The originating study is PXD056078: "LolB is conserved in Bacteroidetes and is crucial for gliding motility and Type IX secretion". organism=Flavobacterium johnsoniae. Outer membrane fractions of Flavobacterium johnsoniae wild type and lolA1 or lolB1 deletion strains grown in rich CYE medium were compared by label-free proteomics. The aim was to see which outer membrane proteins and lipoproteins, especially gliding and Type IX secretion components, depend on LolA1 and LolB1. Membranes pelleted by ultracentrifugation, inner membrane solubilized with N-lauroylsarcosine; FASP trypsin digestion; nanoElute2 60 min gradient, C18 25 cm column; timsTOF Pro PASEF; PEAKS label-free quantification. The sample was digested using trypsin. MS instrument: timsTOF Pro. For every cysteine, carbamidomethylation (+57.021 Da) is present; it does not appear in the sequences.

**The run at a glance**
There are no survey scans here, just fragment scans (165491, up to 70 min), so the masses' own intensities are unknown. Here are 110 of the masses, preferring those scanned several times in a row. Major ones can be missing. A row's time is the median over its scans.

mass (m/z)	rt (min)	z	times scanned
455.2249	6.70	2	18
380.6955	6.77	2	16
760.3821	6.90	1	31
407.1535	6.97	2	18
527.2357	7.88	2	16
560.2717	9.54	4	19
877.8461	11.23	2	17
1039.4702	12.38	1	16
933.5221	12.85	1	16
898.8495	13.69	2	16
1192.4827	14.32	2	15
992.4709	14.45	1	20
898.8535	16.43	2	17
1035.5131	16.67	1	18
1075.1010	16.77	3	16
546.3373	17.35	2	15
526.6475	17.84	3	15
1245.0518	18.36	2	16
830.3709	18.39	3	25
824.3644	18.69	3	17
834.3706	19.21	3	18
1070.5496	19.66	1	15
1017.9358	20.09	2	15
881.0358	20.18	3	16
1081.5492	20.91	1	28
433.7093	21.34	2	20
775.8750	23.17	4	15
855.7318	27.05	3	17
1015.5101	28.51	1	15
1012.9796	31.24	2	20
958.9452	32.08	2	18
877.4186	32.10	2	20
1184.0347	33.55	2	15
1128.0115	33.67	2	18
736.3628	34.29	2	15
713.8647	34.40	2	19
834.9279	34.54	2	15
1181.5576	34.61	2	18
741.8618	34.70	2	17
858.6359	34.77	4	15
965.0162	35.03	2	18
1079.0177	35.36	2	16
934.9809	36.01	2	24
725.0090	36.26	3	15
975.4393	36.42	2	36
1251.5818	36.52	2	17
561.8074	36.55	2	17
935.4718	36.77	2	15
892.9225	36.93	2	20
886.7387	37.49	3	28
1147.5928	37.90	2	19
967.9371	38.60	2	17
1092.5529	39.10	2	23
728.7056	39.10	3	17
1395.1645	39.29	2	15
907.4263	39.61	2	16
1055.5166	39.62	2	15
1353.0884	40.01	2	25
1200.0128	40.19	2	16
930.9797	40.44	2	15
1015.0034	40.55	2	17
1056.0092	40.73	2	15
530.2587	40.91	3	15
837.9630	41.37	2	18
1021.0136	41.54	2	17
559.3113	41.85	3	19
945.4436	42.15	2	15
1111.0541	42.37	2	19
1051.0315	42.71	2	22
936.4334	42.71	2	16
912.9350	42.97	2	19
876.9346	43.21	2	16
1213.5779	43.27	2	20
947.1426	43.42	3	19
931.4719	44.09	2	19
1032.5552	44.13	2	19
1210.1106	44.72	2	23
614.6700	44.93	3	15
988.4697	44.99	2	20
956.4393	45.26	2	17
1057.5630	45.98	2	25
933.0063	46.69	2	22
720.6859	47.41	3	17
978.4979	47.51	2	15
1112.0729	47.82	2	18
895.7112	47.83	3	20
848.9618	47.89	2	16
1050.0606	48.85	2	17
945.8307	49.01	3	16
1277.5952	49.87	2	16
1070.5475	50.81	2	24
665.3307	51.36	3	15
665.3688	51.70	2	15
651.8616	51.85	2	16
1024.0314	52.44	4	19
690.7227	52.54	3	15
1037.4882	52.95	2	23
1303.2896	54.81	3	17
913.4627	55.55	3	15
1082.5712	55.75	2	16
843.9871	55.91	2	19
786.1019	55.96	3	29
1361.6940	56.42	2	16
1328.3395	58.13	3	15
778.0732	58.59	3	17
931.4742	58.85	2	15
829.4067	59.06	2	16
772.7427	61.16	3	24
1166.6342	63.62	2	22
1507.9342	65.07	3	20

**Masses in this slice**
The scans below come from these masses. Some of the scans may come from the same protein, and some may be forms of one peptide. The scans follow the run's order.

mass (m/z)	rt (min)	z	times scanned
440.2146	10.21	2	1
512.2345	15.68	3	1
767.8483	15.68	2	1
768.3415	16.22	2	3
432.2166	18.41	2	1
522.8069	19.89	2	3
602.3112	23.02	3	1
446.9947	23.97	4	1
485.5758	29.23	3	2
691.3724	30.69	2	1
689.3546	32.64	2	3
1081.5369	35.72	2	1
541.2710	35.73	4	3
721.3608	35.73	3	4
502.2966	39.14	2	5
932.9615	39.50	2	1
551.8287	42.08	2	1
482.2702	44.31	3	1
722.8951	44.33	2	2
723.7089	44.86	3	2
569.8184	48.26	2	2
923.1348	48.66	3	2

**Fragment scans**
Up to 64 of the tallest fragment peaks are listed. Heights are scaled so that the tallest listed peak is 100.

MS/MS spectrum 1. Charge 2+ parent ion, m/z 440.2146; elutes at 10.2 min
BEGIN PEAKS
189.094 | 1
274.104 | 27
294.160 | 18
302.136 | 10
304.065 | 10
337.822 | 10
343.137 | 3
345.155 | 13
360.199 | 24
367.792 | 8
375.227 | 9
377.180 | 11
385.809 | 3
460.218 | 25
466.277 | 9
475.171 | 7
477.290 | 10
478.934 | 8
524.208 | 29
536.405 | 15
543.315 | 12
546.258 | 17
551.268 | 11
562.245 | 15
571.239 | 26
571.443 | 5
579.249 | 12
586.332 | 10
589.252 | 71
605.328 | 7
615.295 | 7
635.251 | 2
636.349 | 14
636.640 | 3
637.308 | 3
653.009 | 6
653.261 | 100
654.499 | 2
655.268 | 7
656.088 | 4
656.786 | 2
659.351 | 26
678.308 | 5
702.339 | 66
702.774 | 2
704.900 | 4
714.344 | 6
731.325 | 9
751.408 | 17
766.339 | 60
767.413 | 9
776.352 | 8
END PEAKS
Leading candidate: IIEM[Oxidation]SDR
Chance of being right: 0.95
From: Multifunctional fusion protein (fabZ, A5FFU1)
Peak annotations: 377.180 -> y3 | 460.218 -> y4-64 | 524.208 -> y4 | 635.251 -> y5-18 | 653.261 -> y5 | 702.339 -> y6-64 | 766.339 -> y6

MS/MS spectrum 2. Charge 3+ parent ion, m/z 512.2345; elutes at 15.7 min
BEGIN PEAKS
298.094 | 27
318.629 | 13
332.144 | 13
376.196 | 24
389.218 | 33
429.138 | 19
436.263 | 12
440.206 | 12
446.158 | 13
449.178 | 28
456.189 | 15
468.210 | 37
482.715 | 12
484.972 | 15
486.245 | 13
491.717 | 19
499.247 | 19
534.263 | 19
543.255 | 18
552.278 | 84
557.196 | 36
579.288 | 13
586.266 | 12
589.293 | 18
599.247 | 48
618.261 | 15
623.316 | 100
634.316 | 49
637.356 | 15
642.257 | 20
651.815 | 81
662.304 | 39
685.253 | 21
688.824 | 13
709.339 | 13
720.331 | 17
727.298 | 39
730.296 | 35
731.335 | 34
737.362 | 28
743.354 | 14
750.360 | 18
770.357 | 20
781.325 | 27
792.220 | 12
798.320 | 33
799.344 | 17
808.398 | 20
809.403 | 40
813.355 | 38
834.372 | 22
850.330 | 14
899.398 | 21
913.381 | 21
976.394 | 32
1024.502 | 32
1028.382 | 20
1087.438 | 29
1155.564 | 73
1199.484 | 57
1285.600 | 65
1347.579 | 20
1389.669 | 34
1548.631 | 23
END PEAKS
Leading candidate: GICHMQANAYANGK
Chance of being right: 0.99
From: Multifunctional fusion protein (fabZ, A5FFU1)
Peak annotations: 389.218 -> y4 | 429.138 -> internal-CHM | 440.206 -> a4 | 468.210 -> b4 | 552.278 -> y5 | 557.196 -> internal-CHMQ | 599.247 -> b5 | 623.316 -> y6 | 720.331 -> y7-17 | 727.298 -> b6 | 737.362 -> y7 | 781.325 -> b7-17 | 808.398 -> y8 | 1347.579 -> y12-17

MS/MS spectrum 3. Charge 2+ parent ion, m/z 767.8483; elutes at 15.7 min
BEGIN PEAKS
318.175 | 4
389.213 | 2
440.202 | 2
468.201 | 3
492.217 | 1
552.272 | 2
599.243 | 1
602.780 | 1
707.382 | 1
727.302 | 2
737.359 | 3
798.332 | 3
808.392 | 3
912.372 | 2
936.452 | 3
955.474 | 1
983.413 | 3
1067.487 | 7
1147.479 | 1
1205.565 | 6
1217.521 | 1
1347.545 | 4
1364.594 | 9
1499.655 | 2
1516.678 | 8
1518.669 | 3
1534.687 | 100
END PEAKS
Same neutral mass as scan 2, at another charge and at about the same time. Recurring here: that scan's b4, b5, b6, y4, y5, y7 and y8.
Leading candidate: GICHMQANAYANGK
Chance of being right: 0.99
From: Multifunctional fusion protein (fabZ, A5FFU1)
Peak annotations: 318.175 -> y3 | 389.213 -> y4 | 468.201 -> b4 | 492.217 -> b9(2+) | 552.272 -> y5 | 599.243 -> b5 | 602.780 -> y11(2+) | 727.302 -> b6 | 737.359 -> y7 | 798.332 -> b7 | 808.392 -> y8 | 912.372 -> b8 | 936.452 -> y9 | 983.413 -> b9 | 1067.487 -> y10 | 1217.521 -> b11 | 1347.545 -> y12-17 | 1364.594 -> y12 | 1534.687 -> precursor

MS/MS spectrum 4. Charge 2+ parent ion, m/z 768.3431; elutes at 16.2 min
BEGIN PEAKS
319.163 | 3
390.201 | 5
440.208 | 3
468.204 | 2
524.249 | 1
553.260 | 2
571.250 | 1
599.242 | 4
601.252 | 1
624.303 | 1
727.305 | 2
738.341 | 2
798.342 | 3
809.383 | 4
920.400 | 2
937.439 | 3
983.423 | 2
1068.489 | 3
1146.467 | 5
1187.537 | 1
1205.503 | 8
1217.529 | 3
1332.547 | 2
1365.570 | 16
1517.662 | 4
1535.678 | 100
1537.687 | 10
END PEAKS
Relative to scan 3, this peptide measures about 0.99 Da heavier. Recurring here: scan 3's b4, b5, b6, b7, b9 and b11. Moved by the same mass: that scan's y3 to 319.163, y4 to 390.201, y5 to 553.260, y7 to 738.341, y8 to 809.383.
Leading candidate: GICHMQANAYAN[Deamidated]GK
Chance of being right: 0.99
From: Multifunctional fusion protein (fabZ, A5FFU1)
Peak annotations: 319.163 -> y3 | 390.201 -> y4 | 440.208 -> a4 | 468.204 -> b4 | 553.260 -> y5 | 571.250 -> a5 | 599.242 -> b5 | 624.303 -> y6 | 727.305 -> b6 | 738.341 -> y7 | 798.342 -> b7 | 809.383 -> y8 | 920.400 -> y9-17 | 937.439 -> y9 | 983.423 -> b9 | 1068.489 -> y10 | 1217.529 -> b11 | 1332.547 -> b12 | 1365.570 -> y12 | 1535.678 -> precursor

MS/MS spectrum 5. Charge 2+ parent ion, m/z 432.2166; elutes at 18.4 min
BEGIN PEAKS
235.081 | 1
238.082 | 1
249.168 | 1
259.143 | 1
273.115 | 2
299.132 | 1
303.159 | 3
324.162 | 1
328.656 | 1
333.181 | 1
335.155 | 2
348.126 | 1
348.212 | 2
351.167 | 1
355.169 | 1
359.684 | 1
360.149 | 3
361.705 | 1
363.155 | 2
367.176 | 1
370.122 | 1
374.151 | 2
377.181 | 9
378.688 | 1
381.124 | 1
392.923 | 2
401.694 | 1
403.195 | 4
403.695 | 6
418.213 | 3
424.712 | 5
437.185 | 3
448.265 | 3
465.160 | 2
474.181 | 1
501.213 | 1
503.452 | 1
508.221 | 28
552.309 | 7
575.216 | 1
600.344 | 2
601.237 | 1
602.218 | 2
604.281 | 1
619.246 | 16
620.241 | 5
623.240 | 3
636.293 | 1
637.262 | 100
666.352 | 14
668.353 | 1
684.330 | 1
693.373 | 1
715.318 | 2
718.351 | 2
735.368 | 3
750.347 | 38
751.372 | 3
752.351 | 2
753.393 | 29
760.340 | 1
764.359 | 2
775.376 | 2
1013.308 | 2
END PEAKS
Compared with scan 1, the neutral mass is about 16.00 Da lighter. Shared peaks include that scan's y3. Moved by the same mass: that scan's y4 to 508.221, y5 to 637.262, y6 to 750.347.
Leading candidate: IIEMSDR
Chance of being right: 0.99
From: Multifunctional fusion protein (fabZ, A5FFU1)
Peak annotations: 273.115 -> y2-17 | 360.149 -> y3-17 | 377.181 -> y3 | 508.221 -> y4 | 619.246 -> y5-18 | 620.241 -> y5-17 | 637.262 -> y5 | 750.347 -> y6

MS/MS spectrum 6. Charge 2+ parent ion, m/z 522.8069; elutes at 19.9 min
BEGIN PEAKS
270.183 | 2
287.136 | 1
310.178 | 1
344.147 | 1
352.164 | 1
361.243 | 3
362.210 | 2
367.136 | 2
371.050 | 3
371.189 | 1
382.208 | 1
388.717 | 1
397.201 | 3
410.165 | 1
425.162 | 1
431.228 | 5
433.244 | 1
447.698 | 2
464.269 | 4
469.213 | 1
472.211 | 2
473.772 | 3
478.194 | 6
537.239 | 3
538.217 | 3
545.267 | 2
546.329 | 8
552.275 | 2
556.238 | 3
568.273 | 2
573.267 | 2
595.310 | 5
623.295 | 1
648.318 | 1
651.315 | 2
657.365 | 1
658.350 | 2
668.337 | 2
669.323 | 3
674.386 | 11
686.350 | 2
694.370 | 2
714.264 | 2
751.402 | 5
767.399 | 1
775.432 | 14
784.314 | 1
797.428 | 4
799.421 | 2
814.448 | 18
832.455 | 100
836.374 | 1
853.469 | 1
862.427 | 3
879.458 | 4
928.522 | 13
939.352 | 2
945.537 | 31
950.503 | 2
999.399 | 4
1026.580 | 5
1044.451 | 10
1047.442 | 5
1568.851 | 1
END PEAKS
Leading candidate: VLGTQNATLK
Chance of being right: 0.99
From: Multifunctional fusion protein (fabZ, A5FFU1)
Peak annotations: 270.183 -> b3 | 287.136 -> internal-GTQ | 361.243 -> y3 | 464.269 -> y9-18(2+) | 546.329 -> y5 | 657.365 -> y6-17 | 674.386 -> y6 | 767.399 -> b8-18 | 775.432 -> y7 | 814.448 -> y8-18 | 832.455 -> y8 | 928.522 -> y9-17 | 945.537 -> y9

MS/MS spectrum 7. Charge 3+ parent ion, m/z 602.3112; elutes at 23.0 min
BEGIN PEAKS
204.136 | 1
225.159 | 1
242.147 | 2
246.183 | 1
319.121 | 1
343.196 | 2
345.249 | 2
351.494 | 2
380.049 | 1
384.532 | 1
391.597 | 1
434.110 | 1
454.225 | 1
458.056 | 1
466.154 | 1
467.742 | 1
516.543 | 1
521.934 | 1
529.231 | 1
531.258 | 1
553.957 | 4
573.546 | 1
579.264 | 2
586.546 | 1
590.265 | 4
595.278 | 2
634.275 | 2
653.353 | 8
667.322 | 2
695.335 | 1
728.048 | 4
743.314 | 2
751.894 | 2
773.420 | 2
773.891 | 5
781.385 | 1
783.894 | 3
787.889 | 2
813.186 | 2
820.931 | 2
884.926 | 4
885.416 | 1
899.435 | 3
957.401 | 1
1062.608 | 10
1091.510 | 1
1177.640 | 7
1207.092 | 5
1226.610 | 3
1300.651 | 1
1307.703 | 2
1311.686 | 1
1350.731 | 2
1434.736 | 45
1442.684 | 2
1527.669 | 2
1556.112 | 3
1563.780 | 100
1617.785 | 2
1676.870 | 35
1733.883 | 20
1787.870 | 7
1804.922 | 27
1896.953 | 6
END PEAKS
Leading candidate: AGIEEQDANRNVYVVK
Chance of being right: 0.99
From: Multifunctional fusion protein (fabZ, A5FFU1)
Peak annotations: 242.147 -> b3 | 246.183 -> y2 | 345.249 -> y3 | 521.934 -> y13(3+) | 653.353 -> y11(2+) | 743.314 -> b7 | 773.891 -> y13-17(2+) | 1062.608 -> y9 | 1177.640 -> y10 | 1434.736 -> y12 | 1442.684 -> b13-18 | 1563.780 -> y13 | 1676.870 -> y14 | 1733.883 -> y15 | 1804.922 -> precursor

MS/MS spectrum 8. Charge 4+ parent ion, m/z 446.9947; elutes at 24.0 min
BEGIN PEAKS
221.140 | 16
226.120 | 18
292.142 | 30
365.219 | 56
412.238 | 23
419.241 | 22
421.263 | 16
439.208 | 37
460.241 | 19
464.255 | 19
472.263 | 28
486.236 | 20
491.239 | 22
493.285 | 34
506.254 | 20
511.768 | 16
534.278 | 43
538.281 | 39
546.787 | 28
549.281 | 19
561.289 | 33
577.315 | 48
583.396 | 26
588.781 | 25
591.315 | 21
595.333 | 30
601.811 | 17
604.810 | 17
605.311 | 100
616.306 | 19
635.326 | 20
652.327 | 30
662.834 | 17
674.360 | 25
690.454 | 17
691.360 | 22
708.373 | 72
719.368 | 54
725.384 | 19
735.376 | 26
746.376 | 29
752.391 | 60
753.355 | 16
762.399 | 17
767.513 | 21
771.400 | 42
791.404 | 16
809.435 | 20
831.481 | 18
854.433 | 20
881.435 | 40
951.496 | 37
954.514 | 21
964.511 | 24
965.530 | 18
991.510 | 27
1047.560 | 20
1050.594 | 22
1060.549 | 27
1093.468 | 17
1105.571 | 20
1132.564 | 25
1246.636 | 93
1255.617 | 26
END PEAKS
Leading candidate: IIANKPGHFVNTQFAK
Chance of being right: 0.85
From: Multifunctional fusion protein (fabZ, A5FFU1)
Peak annotations: 365.219 -> y3 | 493.285 -> y4 | 691.360 -> y6-17 | 708.373 -> y6 | 735.376 -> y13-18(2+) | 771.400 -> y14-17(2+) | 831.481 -> b8 | 954.514 -> y8

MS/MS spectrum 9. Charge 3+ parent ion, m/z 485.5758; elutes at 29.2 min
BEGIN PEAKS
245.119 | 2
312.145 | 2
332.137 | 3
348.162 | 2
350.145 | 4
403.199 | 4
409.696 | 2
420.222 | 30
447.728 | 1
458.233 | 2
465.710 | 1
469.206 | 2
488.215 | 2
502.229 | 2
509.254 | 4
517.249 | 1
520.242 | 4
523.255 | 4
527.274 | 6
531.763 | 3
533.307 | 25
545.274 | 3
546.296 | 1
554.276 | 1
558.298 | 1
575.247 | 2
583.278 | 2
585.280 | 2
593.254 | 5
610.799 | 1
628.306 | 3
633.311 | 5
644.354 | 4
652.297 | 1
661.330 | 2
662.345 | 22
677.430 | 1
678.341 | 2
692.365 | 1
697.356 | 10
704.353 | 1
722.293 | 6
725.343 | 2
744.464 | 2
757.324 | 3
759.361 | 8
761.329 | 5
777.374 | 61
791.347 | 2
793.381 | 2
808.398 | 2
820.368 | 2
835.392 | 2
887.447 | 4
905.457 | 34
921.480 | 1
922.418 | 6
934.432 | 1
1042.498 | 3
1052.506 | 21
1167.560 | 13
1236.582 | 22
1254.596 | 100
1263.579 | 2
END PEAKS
Leading candidate: SLSDFKDEIASSR
Chance of being right: 0.99
From: Multifunctional fusion protein (fabZ, A5FFU1)
Peak annotations: 403.199 -> y4-17 | 420.222 -> y4 | 509.254 -> b9-18(2+) | 520.242 -> internal-FKDE | 533.307 -> y5 | 661.330 -> b6-17 | 662.345 -> y6 | 678.341 -> b6 | 759.361 -> y7-18 | 777.374 -> y7 | 793.381 -> b7 | 887.447 -> y8-18 | 905.457 -> y8 | 922.418 -> b8 | 1167.560 -> y10 | 1236.582 -> y11-18 | 1254.596 -> y11 | 1263.579 -> b12-17

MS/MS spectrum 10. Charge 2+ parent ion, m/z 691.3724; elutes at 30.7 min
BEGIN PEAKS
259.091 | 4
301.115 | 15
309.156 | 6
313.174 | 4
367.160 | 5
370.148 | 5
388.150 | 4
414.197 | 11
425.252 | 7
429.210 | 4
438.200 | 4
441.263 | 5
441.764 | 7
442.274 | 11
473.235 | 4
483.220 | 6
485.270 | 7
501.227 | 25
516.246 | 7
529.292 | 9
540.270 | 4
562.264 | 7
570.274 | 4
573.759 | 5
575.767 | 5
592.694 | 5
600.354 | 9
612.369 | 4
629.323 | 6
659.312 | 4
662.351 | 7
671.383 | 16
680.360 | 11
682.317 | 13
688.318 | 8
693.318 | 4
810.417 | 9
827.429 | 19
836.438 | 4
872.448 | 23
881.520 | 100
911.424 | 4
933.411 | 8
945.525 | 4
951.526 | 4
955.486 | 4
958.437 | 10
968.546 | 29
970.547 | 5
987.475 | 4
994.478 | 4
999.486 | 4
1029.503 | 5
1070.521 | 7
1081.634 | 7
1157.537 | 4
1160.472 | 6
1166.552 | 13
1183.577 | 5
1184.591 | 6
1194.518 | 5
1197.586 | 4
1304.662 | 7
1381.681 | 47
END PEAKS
Leading candidate: GQDLSPIAASPVAR
Chance of being right: 0.90
From: Chitinase ChiA (chiA, A5FB63)
Peak annotations: 301.115 -> b3 | 414.197 -> b4 | 425.252 -> y4-17 | 441.263 -> y9(2+) | 442.274 -> y4 | 473.235 -> a5 | 483.220 -> b5-18 | 501.227 -> b5 | 600.354 -> y6 | 671.383 -> y7 | 881.520 -> y9 | 951.526 -> y10-17 | 968.546 -> y10 | 1081.634 -> y11
Probably mixed in: SLNNQFASFIDK, charge 2, m/z 692.36; its peaks: 429.210 -> b4 | 680.360 -> y6 | 827.429 -> y7 | 955.486 -> y8 | 1183.577 -> y10

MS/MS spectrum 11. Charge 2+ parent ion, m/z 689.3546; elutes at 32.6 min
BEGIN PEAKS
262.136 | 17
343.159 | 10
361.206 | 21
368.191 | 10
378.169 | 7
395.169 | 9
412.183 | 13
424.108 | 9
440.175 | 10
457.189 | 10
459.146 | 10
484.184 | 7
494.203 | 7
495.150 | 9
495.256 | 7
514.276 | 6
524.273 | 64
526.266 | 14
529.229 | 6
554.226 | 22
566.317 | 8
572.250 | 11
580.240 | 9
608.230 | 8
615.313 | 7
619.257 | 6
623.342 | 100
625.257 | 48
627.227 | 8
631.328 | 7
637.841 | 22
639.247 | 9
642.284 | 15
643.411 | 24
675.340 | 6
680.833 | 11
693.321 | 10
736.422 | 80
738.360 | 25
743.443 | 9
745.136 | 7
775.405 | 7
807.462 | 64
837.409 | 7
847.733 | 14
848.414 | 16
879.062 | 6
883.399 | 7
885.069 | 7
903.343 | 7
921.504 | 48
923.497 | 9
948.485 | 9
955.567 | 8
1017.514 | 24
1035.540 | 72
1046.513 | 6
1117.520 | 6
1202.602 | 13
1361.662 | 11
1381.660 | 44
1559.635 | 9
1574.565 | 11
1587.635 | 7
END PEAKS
Leading candidate: GGDLNNAIVYVDK
Chance of being right: 0.99
From: Multifunctional fusion protein (fabZ, A5FFU1)
Peak annotations: 262.136 -> y2 | 343.159 -> b4 | 361.206 -> y3 | 378.169 -> internal-YVD | 440.175 -> b5-17 | 524.273 -> y4 | 554.226 -> b6-17 | 566.317 -> y10-17(2+) | 623.342 -> y5 | 625.257 -> b7-17 | 642.284 -> b7 | 680.833 -> precursor-17(2+) | 736.422 -> y6 | 807.462 -> y7 | 837.409 -> b9-17 | 921.504 -> y8 | 1017.514 -> b10 | 1035.540 -> y9

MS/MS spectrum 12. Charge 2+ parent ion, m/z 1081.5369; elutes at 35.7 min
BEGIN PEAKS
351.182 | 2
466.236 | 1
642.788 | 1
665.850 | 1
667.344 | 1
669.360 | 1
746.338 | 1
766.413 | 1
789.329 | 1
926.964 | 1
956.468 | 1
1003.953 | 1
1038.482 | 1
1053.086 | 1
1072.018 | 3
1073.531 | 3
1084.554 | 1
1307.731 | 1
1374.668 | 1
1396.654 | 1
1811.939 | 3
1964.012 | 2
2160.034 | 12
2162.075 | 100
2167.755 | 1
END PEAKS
Leading candidate: NHVPVYDLNQEPLMDIHK
Chance of being right: 0.60
From: Multifunctional fusion protein (fabZ, A5FFU1), if the peptide is right
Peak annotations: 351.182 -> b3 | 669.360 -> y11(2+) | 2162.075 -> precursor

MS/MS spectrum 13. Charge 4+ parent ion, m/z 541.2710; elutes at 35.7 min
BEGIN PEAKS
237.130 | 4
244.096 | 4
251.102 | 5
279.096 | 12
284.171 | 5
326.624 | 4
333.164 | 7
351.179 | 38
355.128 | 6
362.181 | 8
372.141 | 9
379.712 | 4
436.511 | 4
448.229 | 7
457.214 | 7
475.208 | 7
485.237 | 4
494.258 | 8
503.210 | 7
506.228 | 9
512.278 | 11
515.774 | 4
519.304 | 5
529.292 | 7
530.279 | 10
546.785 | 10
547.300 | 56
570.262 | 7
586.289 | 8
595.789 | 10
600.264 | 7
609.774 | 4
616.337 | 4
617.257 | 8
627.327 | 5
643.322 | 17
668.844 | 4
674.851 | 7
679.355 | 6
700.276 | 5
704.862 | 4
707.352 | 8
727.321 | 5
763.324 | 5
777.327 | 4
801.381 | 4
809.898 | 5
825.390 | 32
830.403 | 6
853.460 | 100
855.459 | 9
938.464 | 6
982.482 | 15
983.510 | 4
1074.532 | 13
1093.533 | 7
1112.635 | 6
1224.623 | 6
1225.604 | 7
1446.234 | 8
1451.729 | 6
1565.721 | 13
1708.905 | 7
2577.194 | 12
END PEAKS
Leading candidate: NHVPVYDLNQEPLMDIHK
Chance of being right: 0.99
From: Multifunctional fusion protein (fabZ, A5FFU1)
Peak annotations: 251.102 -> internal-YD-28 | 279.096 -> internal-YD | 284.171 -> y2 | 333.164 -> b3-18 | 351.179 -> b3 | 448.229 -> b4 | 457.214 -> internal-PLMD | 485.237 -> internal-LNQE | 506.228 -> internal-YDLN | 512.278 -> y4 | 519.304 -> a5 | 529.292 -> b5-18 | 530.279 -> b5-17 | 546.785 -> y9-18(2+) | 547.300 -> b5 | 643.322 -> y5 | 707.352 -> internal-PLMDIH | 825.390 -> b7 | 853.460 -> y7 | 938.464 -> b8 | 1093.533 -> y9-17 | 1224.623 -> y10

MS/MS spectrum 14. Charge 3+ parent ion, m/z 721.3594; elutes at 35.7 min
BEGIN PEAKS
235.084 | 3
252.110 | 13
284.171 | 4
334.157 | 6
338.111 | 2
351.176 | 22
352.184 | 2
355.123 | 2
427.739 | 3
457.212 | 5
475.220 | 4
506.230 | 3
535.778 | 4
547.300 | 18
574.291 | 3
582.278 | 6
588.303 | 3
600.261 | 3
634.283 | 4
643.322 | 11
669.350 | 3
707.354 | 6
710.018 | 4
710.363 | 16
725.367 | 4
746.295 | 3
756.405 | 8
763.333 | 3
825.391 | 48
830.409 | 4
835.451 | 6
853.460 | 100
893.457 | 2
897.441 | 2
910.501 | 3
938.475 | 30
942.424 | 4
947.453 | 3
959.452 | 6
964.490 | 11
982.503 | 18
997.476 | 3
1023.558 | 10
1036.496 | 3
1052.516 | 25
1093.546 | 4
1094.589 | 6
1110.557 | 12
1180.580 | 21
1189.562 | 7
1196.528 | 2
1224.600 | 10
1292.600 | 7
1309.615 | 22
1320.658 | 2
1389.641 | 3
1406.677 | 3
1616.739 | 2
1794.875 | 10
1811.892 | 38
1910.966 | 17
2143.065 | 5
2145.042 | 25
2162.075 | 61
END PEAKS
The same neutral mass as scan 13, in a different charge state and at about the same time. The peaks in common include that scan's b3, b5, b7, b8, y2, y5, y7 and y10.
Leading candidate: NHVPVYDLNQEPLMDIHK
Chance of being right: 0.99
From: Multifunctional fusion protein (fabZ, A5FFU1)
Peak annotations: 235.084 -> b2-17 | 252.110 -> b2 | 284.171 -> y2 | 334.157 -> b3-17 | 351.176 -> b3 | 457.212 -> internal-PLMD | 475.220 -> internal-PVYD | 547.300 -> b5 | 582.278 -> b10-17(2+) | 588.303 -> internal-PVYDL | 643.322 -> y5 | 669.350 -> y11(2+) | 707.354 -> internal-PLMDIH | 710.363 -> b6 | 756.405 -> y6 | 825.391 -> b7 | 835.451 -> y7-18 | 853.460 -> y7 | 897.441 -> y15-18(2+) | 938.475 -> b8 | 964.490 -> y8-18 | 982.503 -> y8 | 1052.516 -> b9 | 1093.546 -> y9-17 | 1110.557 -> y9 | 1180.580 -> b10 | 1224.600 -> y10 | 1292.600 -> b11-17 | 1309.615 -> b11 | 1320.658 -> y11-17 | 1389.641 -> b12-17 | 1406.677 -> b12 | 1794.875 -> y15-17 | 1811.892 -> y15 | 1910.966 -> y16 | 2162.075 -> precursor

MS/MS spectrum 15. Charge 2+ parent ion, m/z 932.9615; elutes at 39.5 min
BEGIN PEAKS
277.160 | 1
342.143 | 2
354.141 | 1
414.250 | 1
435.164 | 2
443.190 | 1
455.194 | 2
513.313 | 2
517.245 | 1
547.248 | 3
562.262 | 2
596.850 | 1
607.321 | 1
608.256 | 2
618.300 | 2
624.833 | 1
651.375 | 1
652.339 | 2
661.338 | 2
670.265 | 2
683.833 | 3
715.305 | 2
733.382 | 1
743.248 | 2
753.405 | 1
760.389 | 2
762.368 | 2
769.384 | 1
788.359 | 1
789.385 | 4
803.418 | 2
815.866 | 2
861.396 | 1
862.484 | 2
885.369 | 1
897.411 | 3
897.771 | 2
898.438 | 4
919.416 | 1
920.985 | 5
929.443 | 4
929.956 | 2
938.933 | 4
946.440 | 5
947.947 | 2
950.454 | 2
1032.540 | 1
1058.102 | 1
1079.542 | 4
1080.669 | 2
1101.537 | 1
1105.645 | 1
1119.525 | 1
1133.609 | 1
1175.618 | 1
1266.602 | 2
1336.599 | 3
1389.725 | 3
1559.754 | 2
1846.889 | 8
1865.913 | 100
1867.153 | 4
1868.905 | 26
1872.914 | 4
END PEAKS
Leading candidate: FDNVAANSTN[Deamidated]GLFVAAPR
Chance of being right: 0.60
From: Chitinase ChiA (chiA, A5FB63), if the peptide is right
Peak annotations: 414.250 -> y4 | 513.313 -> y5 | 547.248 -> b5 | 618.300 -> b6 | 715.305 -> b7-17 | 1133.609 -> y11 | 1389.725 -> y14

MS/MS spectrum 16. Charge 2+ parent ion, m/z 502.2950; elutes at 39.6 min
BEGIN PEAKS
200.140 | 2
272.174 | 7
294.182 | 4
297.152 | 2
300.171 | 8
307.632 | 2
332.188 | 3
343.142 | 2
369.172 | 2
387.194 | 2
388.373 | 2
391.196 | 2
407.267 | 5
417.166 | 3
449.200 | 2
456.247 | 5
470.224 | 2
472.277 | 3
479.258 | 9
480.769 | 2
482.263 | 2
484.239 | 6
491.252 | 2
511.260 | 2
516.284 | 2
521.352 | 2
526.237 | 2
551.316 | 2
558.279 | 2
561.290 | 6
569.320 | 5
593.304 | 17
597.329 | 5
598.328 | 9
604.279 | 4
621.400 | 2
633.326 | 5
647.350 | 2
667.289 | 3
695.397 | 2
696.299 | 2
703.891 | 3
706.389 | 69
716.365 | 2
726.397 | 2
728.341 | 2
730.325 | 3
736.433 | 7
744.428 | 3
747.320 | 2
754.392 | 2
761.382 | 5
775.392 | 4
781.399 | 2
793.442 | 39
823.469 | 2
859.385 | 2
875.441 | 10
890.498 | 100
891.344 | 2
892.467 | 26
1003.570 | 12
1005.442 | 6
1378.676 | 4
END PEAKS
Leading candidate: LPGDTLIFK
Chance of being right: 0.99
From: Multifunctional fusion protein (fabZ, A5FFU1)
Peak annotations: 294.182 -> y2 | 407.267 -> y3 | 456.247 -> a5 | 484.239 -> b5 | 597.329 -> b6 | 621.400 -> y5 | 736.433 -> y6 | 793.442 -> y7 | 890.498 -> y8

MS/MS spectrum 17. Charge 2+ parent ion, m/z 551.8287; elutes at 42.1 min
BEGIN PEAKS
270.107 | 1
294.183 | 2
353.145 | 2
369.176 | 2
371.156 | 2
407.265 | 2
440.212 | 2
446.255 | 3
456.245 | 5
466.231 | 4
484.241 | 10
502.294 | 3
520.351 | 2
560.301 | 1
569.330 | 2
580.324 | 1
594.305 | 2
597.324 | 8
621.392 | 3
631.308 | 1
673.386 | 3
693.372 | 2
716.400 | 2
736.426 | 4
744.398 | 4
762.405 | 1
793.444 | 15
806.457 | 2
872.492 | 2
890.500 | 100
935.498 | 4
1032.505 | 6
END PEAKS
Compared with scan 16, this peptide measures about 99.07 Da heavier. Recurring here: scan 16's y2, y3, y5, y6, y7 and y8.
Leading candidate: VLPGDTLIFK
Chance of being right: 0.99
From: Multifunctional fusion protein (fabZ, A5FFU1)
Peak annotations: 270.107 -> internal-PGD | 294.183 -> y2 | 371.156 -> internal-PGDT | 407.265 -> y3 | 484.241 -> internal-PGDTL | 502.294 -> y9(2+) | 520.351 -> y4 | 597.324 -> internal-PGDTLI | 621.392 -> y5 | 736.426 -> y6 | 793.444 -> y7 | 872.492 -> y8-18 | 890.500 -> y8
Probably mixed in: APEIVFNWK, charge 2, m/z 552.30; its peaks: 594.305 -> y4 | 693.372 -> y5 | 806.457 -> y6 | 935.498 -> y7

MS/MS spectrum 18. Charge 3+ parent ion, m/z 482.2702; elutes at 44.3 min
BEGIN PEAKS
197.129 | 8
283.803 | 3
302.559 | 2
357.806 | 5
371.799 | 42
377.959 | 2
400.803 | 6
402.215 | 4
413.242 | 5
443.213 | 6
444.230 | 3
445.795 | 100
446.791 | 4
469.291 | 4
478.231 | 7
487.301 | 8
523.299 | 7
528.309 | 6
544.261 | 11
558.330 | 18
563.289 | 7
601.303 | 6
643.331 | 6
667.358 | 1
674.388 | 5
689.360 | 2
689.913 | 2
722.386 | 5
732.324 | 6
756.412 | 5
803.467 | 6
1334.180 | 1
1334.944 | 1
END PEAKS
Leading candidate: LVTEAELMAQIAR
Chance of being right: 0.90
From: Multifunctional fusion protein (fabZ, A5FFU1)
Peak annotations: 469.291 -> y4-18 | 487.301 -> y4 | 558.330 -> y5 | 643.331 -> b6 | 756.412 -> b7

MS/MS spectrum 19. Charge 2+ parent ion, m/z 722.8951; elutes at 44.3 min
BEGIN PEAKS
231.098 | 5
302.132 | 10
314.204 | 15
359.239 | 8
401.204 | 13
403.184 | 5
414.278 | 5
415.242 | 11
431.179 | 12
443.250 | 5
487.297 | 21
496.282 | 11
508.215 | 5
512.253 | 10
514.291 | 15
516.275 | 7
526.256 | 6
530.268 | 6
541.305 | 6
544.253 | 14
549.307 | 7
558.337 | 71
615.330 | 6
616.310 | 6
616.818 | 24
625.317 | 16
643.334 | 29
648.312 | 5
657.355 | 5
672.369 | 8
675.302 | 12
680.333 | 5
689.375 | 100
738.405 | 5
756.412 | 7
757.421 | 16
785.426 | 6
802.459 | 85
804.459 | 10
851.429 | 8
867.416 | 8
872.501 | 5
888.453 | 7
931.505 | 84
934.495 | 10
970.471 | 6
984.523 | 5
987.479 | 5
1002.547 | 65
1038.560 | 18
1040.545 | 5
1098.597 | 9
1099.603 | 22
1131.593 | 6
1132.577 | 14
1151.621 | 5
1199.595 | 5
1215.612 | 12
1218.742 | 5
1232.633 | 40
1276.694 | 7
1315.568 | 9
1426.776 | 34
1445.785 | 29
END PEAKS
The same neutral mass as scan 18, at another charge and at about the same time. The peaks in common include that scan's b6, b7, y4 and y5.
Leading candidate: LVTEAELMAQIAR
Chance of being right: 0.99
From: Multifunctional fusion protein (fabZ, A5FFU1)
Peak annotations: 231.098 -> internal-TE | 302.132 -> internal-TEA | 314.204 -> b3 | 359.239 -> y3 | 401.204 -> internal-VTEA | 431.179 -> internal-TEAE | 443.250 -> b4 | 487.297 -> y4 | 496.282 -> b5-18 | 514.291 -> b5 | 541.305 -> y5-17 | 558.337 -> y5 | 616.818 -> y11(2+) | 625.317 -> b6-18 | 643.334 -> b6 | 657.355 -> y12-18(2+) | 689.375 -> y6 | 738.405 -> b7-18 | 756.412 -> b7 | 785.426 -> y7-17 | 802.459 -> y7 | 931.505 -> y8 | 984.523 -> y9-18 | 1002.547 -> y9 | 1131.593 -> y10 | 1215.612 -> y11-17 | 1232.633 -> y11

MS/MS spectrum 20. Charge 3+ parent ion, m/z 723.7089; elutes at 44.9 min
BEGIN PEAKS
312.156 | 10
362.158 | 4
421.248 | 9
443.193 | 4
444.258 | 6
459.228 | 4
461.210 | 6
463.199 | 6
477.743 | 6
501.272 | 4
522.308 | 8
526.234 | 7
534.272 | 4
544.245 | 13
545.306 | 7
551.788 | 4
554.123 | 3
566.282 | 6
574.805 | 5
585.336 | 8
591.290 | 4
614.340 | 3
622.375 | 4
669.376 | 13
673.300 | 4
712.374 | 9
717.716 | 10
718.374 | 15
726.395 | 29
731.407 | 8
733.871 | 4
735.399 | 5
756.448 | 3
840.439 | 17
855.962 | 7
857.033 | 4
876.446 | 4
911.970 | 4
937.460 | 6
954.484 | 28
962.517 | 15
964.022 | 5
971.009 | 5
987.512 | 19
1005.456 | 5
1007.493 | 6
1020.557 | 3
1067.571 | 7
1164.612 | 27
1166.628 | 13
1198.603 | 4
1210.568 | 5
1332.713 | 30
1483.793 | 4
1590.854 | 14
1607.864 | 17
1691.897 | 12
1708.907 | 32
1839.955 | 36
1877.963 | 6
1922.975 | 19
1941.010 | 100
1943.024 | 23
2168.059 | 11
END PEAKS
Leading candidate: EVTMTFKPAPINNGFTFVR
Chance of being right: 0.99
From: Multifunctional fusion protein (fabZ, A5FFU1)
Peak annotations: 312.156 -> b3-18 | 421.248 -> y3 | 443.193 -> b4-18 | 459.228 -> b8-17(2+) | 461.210 -> b4 | 477.743 -> y8(2+) | 522.308 -> y4 | 544.245 -> b5-18 | 551.788 -> b10(2+) | 669.376 -> y5 | 717.716 -> precursor-18(3+) | 726.395 -> y6 | 840.439 -> y7 | 911.970 -> y16-17(2+) | 937.460 -> y8-17 | 954.484 -> y8 | 971.009 -> y17(2+) | 987.512 -> b9-18 | 1020.557 -> y18(2+) | 1067.571 -> y9 | 1164.612 -> y10 | 1198.603 -> b11-17 | 1332.713 -> y12 | 1590.854 -> y14-17 | 1607.864 -> y14 | 1691.897 -> y15-17 | 1708.907 -> y15 | 1839.955 -> y16 | 1877.963 -> b17-18 | 1922.975 -> y17-18 | 1941.010 -> y17

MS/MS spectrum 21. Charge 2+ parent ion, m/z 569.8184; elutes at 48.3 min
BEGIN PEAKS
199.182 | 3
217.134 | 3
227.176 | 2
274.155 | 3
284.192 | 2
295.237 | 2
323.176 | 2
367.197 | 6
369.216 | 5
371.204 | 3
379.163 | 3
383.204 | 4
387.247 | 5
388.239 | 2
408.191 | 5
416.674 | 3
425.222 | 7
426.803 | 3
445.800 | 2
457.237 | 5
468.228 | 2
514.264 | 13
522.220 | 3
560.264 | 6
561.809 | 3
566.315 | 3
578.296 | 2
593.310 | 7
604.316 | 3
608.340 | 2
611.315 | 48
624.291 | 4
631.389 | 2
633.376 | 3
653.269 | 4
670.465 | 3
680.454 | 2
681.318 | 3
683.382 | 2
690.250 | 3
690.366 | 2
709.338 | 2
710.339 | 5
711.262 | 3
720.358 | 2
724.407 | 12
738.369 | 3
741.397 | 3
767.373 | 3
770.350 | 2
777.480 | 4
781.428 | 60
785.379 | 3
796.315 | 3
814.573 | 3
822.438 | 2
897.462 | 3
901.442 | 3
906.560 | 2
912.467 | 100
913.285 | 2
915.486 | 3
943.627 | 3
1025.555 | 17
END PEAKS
Leading candidate: LIMGLPFYGK
Chance of being right: 0.99
From: Chitinase ChiA (chiA, A5FB63)
Peak annotations: 199.182 -> a2 | 227.176 -> b2 | 367.197 -> y3 | 408.191 -> internal-PFY | 514.264 -> y4 | 611.315 -> y5 | 724.407 -> y6 | 781.428 -> y7 | 912.467 -> y8 | 1025.555 -> y9

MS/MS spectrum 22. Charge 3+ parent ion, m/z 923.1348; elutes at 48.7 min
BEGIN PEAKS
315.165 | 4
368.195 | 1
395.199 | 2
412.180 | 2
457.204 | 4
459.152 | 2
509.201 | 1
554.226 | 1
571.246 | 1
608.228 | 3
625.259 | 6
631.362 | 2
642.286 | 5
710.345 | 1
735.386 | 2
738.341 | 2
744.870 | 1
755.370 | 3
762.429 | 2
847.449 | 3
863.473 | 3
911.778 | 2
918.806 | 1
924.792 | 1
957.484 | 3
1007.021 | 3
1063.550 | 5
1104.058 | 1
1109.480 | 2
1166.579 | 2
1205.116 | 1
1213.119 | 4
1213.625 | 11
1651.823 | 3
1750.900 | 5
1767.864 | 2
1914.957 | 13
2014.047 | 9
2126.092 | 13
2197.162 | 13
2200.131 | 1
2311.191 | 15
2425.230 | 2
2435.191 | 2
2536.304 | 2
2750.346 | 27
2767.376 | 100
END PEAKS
Against scan 11, this peptide measures about 1389.69 Da heavier. The peaks in common include scan 11's b7. Moved by the same mass: scan 11's y2 to 1651.823 (y14 here), y3 to 1750.900 (y15 here), y6 to 2126.092 (y18 here), y7 to 2197.162 (y19 here), y8 to 2311.191 (y20 here).
Leading candidate: GGDLNNAIVYVDKEISESTMENLKK
Chance of being right: 0.98
From: Multifunctional fusion protein (fabZ, A5FFU1)
Peak annotations: 457.204 -> b5 | 554.226 -> b6-17 | 571.246 -> b6 | 625.259 -> b7-17 | 642.286 -> b7 | 738.341 -> b8-17 | 744.870 -> b14(2+) | 755.370 -> b8 | 762.429 -> y6 | 863.473 -> y7 | 957.484 -> y16(2+) | 1007.021 -> y17(2+) | 1063.550 -> y18(2+) | 1166.579 -> y10 | 1213.119 -> y21(2+) | 1213.625 -> y21(2+)+i | 1651.823 -> y14 | 1750.900 -> y15 | 2126.092 -> y18 | 2197.162 -> y19 | 2311.191 -> y20 | 2425.230 -> y21 | 2767.376 -> precursor

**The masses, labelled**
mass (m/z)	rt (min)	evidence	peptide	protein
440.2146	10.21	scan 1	IIEM[Oxidation]SDR	fabZ
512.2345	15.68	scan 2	GICHMQANAYANGK	fabZ
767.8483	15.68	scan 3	GICHMQANAYANGK	fabZ
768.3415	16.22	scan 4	GICHMQANAYAN[Deamidated]GK	fabZ
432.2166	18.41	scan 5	IIEMSDR	fabZ
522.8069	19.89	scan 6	VLGTQNATLK	fabZ
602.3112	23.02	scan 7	AGIEEQDANRNVYVVK	fabZ
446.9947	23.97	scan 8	IIANKPGHFVNTQFAK	fabZ
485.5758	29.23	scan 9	SLSDFKDEIASSR	fabZ
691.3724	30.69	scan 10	GQDLSPIAASPVAR	chiA
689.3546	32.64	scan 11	GGDLNNAIVYVDK	fabZ
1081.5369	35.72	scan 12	NHVPVYDLNQEPLMDIHK (uncertain)	fabZ, if the peptide is right
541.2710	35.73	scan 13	NHVPVYDLNQEPLMDIHK	fabZ
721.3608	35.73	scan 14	NHVPVYDLNQEPLMDIHK	fabZ
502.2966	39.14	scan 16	LPGDTLIFK	fabZ
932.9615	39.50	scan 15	FDNVAANSTN[Deamidated]GLFVAAPR (uncertain)	chiA, if the peptide is right
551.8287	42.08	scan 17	VLPGDTLIFK	fabZ
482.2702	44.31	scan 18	LVTEAELMAQIAR	fabZ
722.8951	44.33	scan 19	LVTEAELMAQIAR	fabZ
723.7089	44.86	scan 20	EVTMTFKPAPINNGFTFVR	fabZ
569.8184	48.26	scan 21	LIMGLPFYGK	chiA
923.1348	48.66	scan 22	GGDLNNAIVYVDKEISESTMENLKK	fabZ

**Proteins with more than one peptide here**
- Scans 1, 2, 3, 4, 5, 6, 7, 8, 9, 11, 13, 14, 16, 17, 18, 19, 20 and 22: 13 peptides of Multifunctional fusion protein (fabZ, A5FFU1). These scans cover residues 26-44, 120-135, 169-191, 210-234, 283-298, 310-327, 344-350, 418-427 and 437-463 of its 465 residues. Scan 12 may belong here too.
- Scans 10 and 21: 2 peptides of Chitinase ChiA (chiA, A5FB63). These scans cover residues 124-137 and 304-313 of its 1578 residues. Scan 15 may belong here too.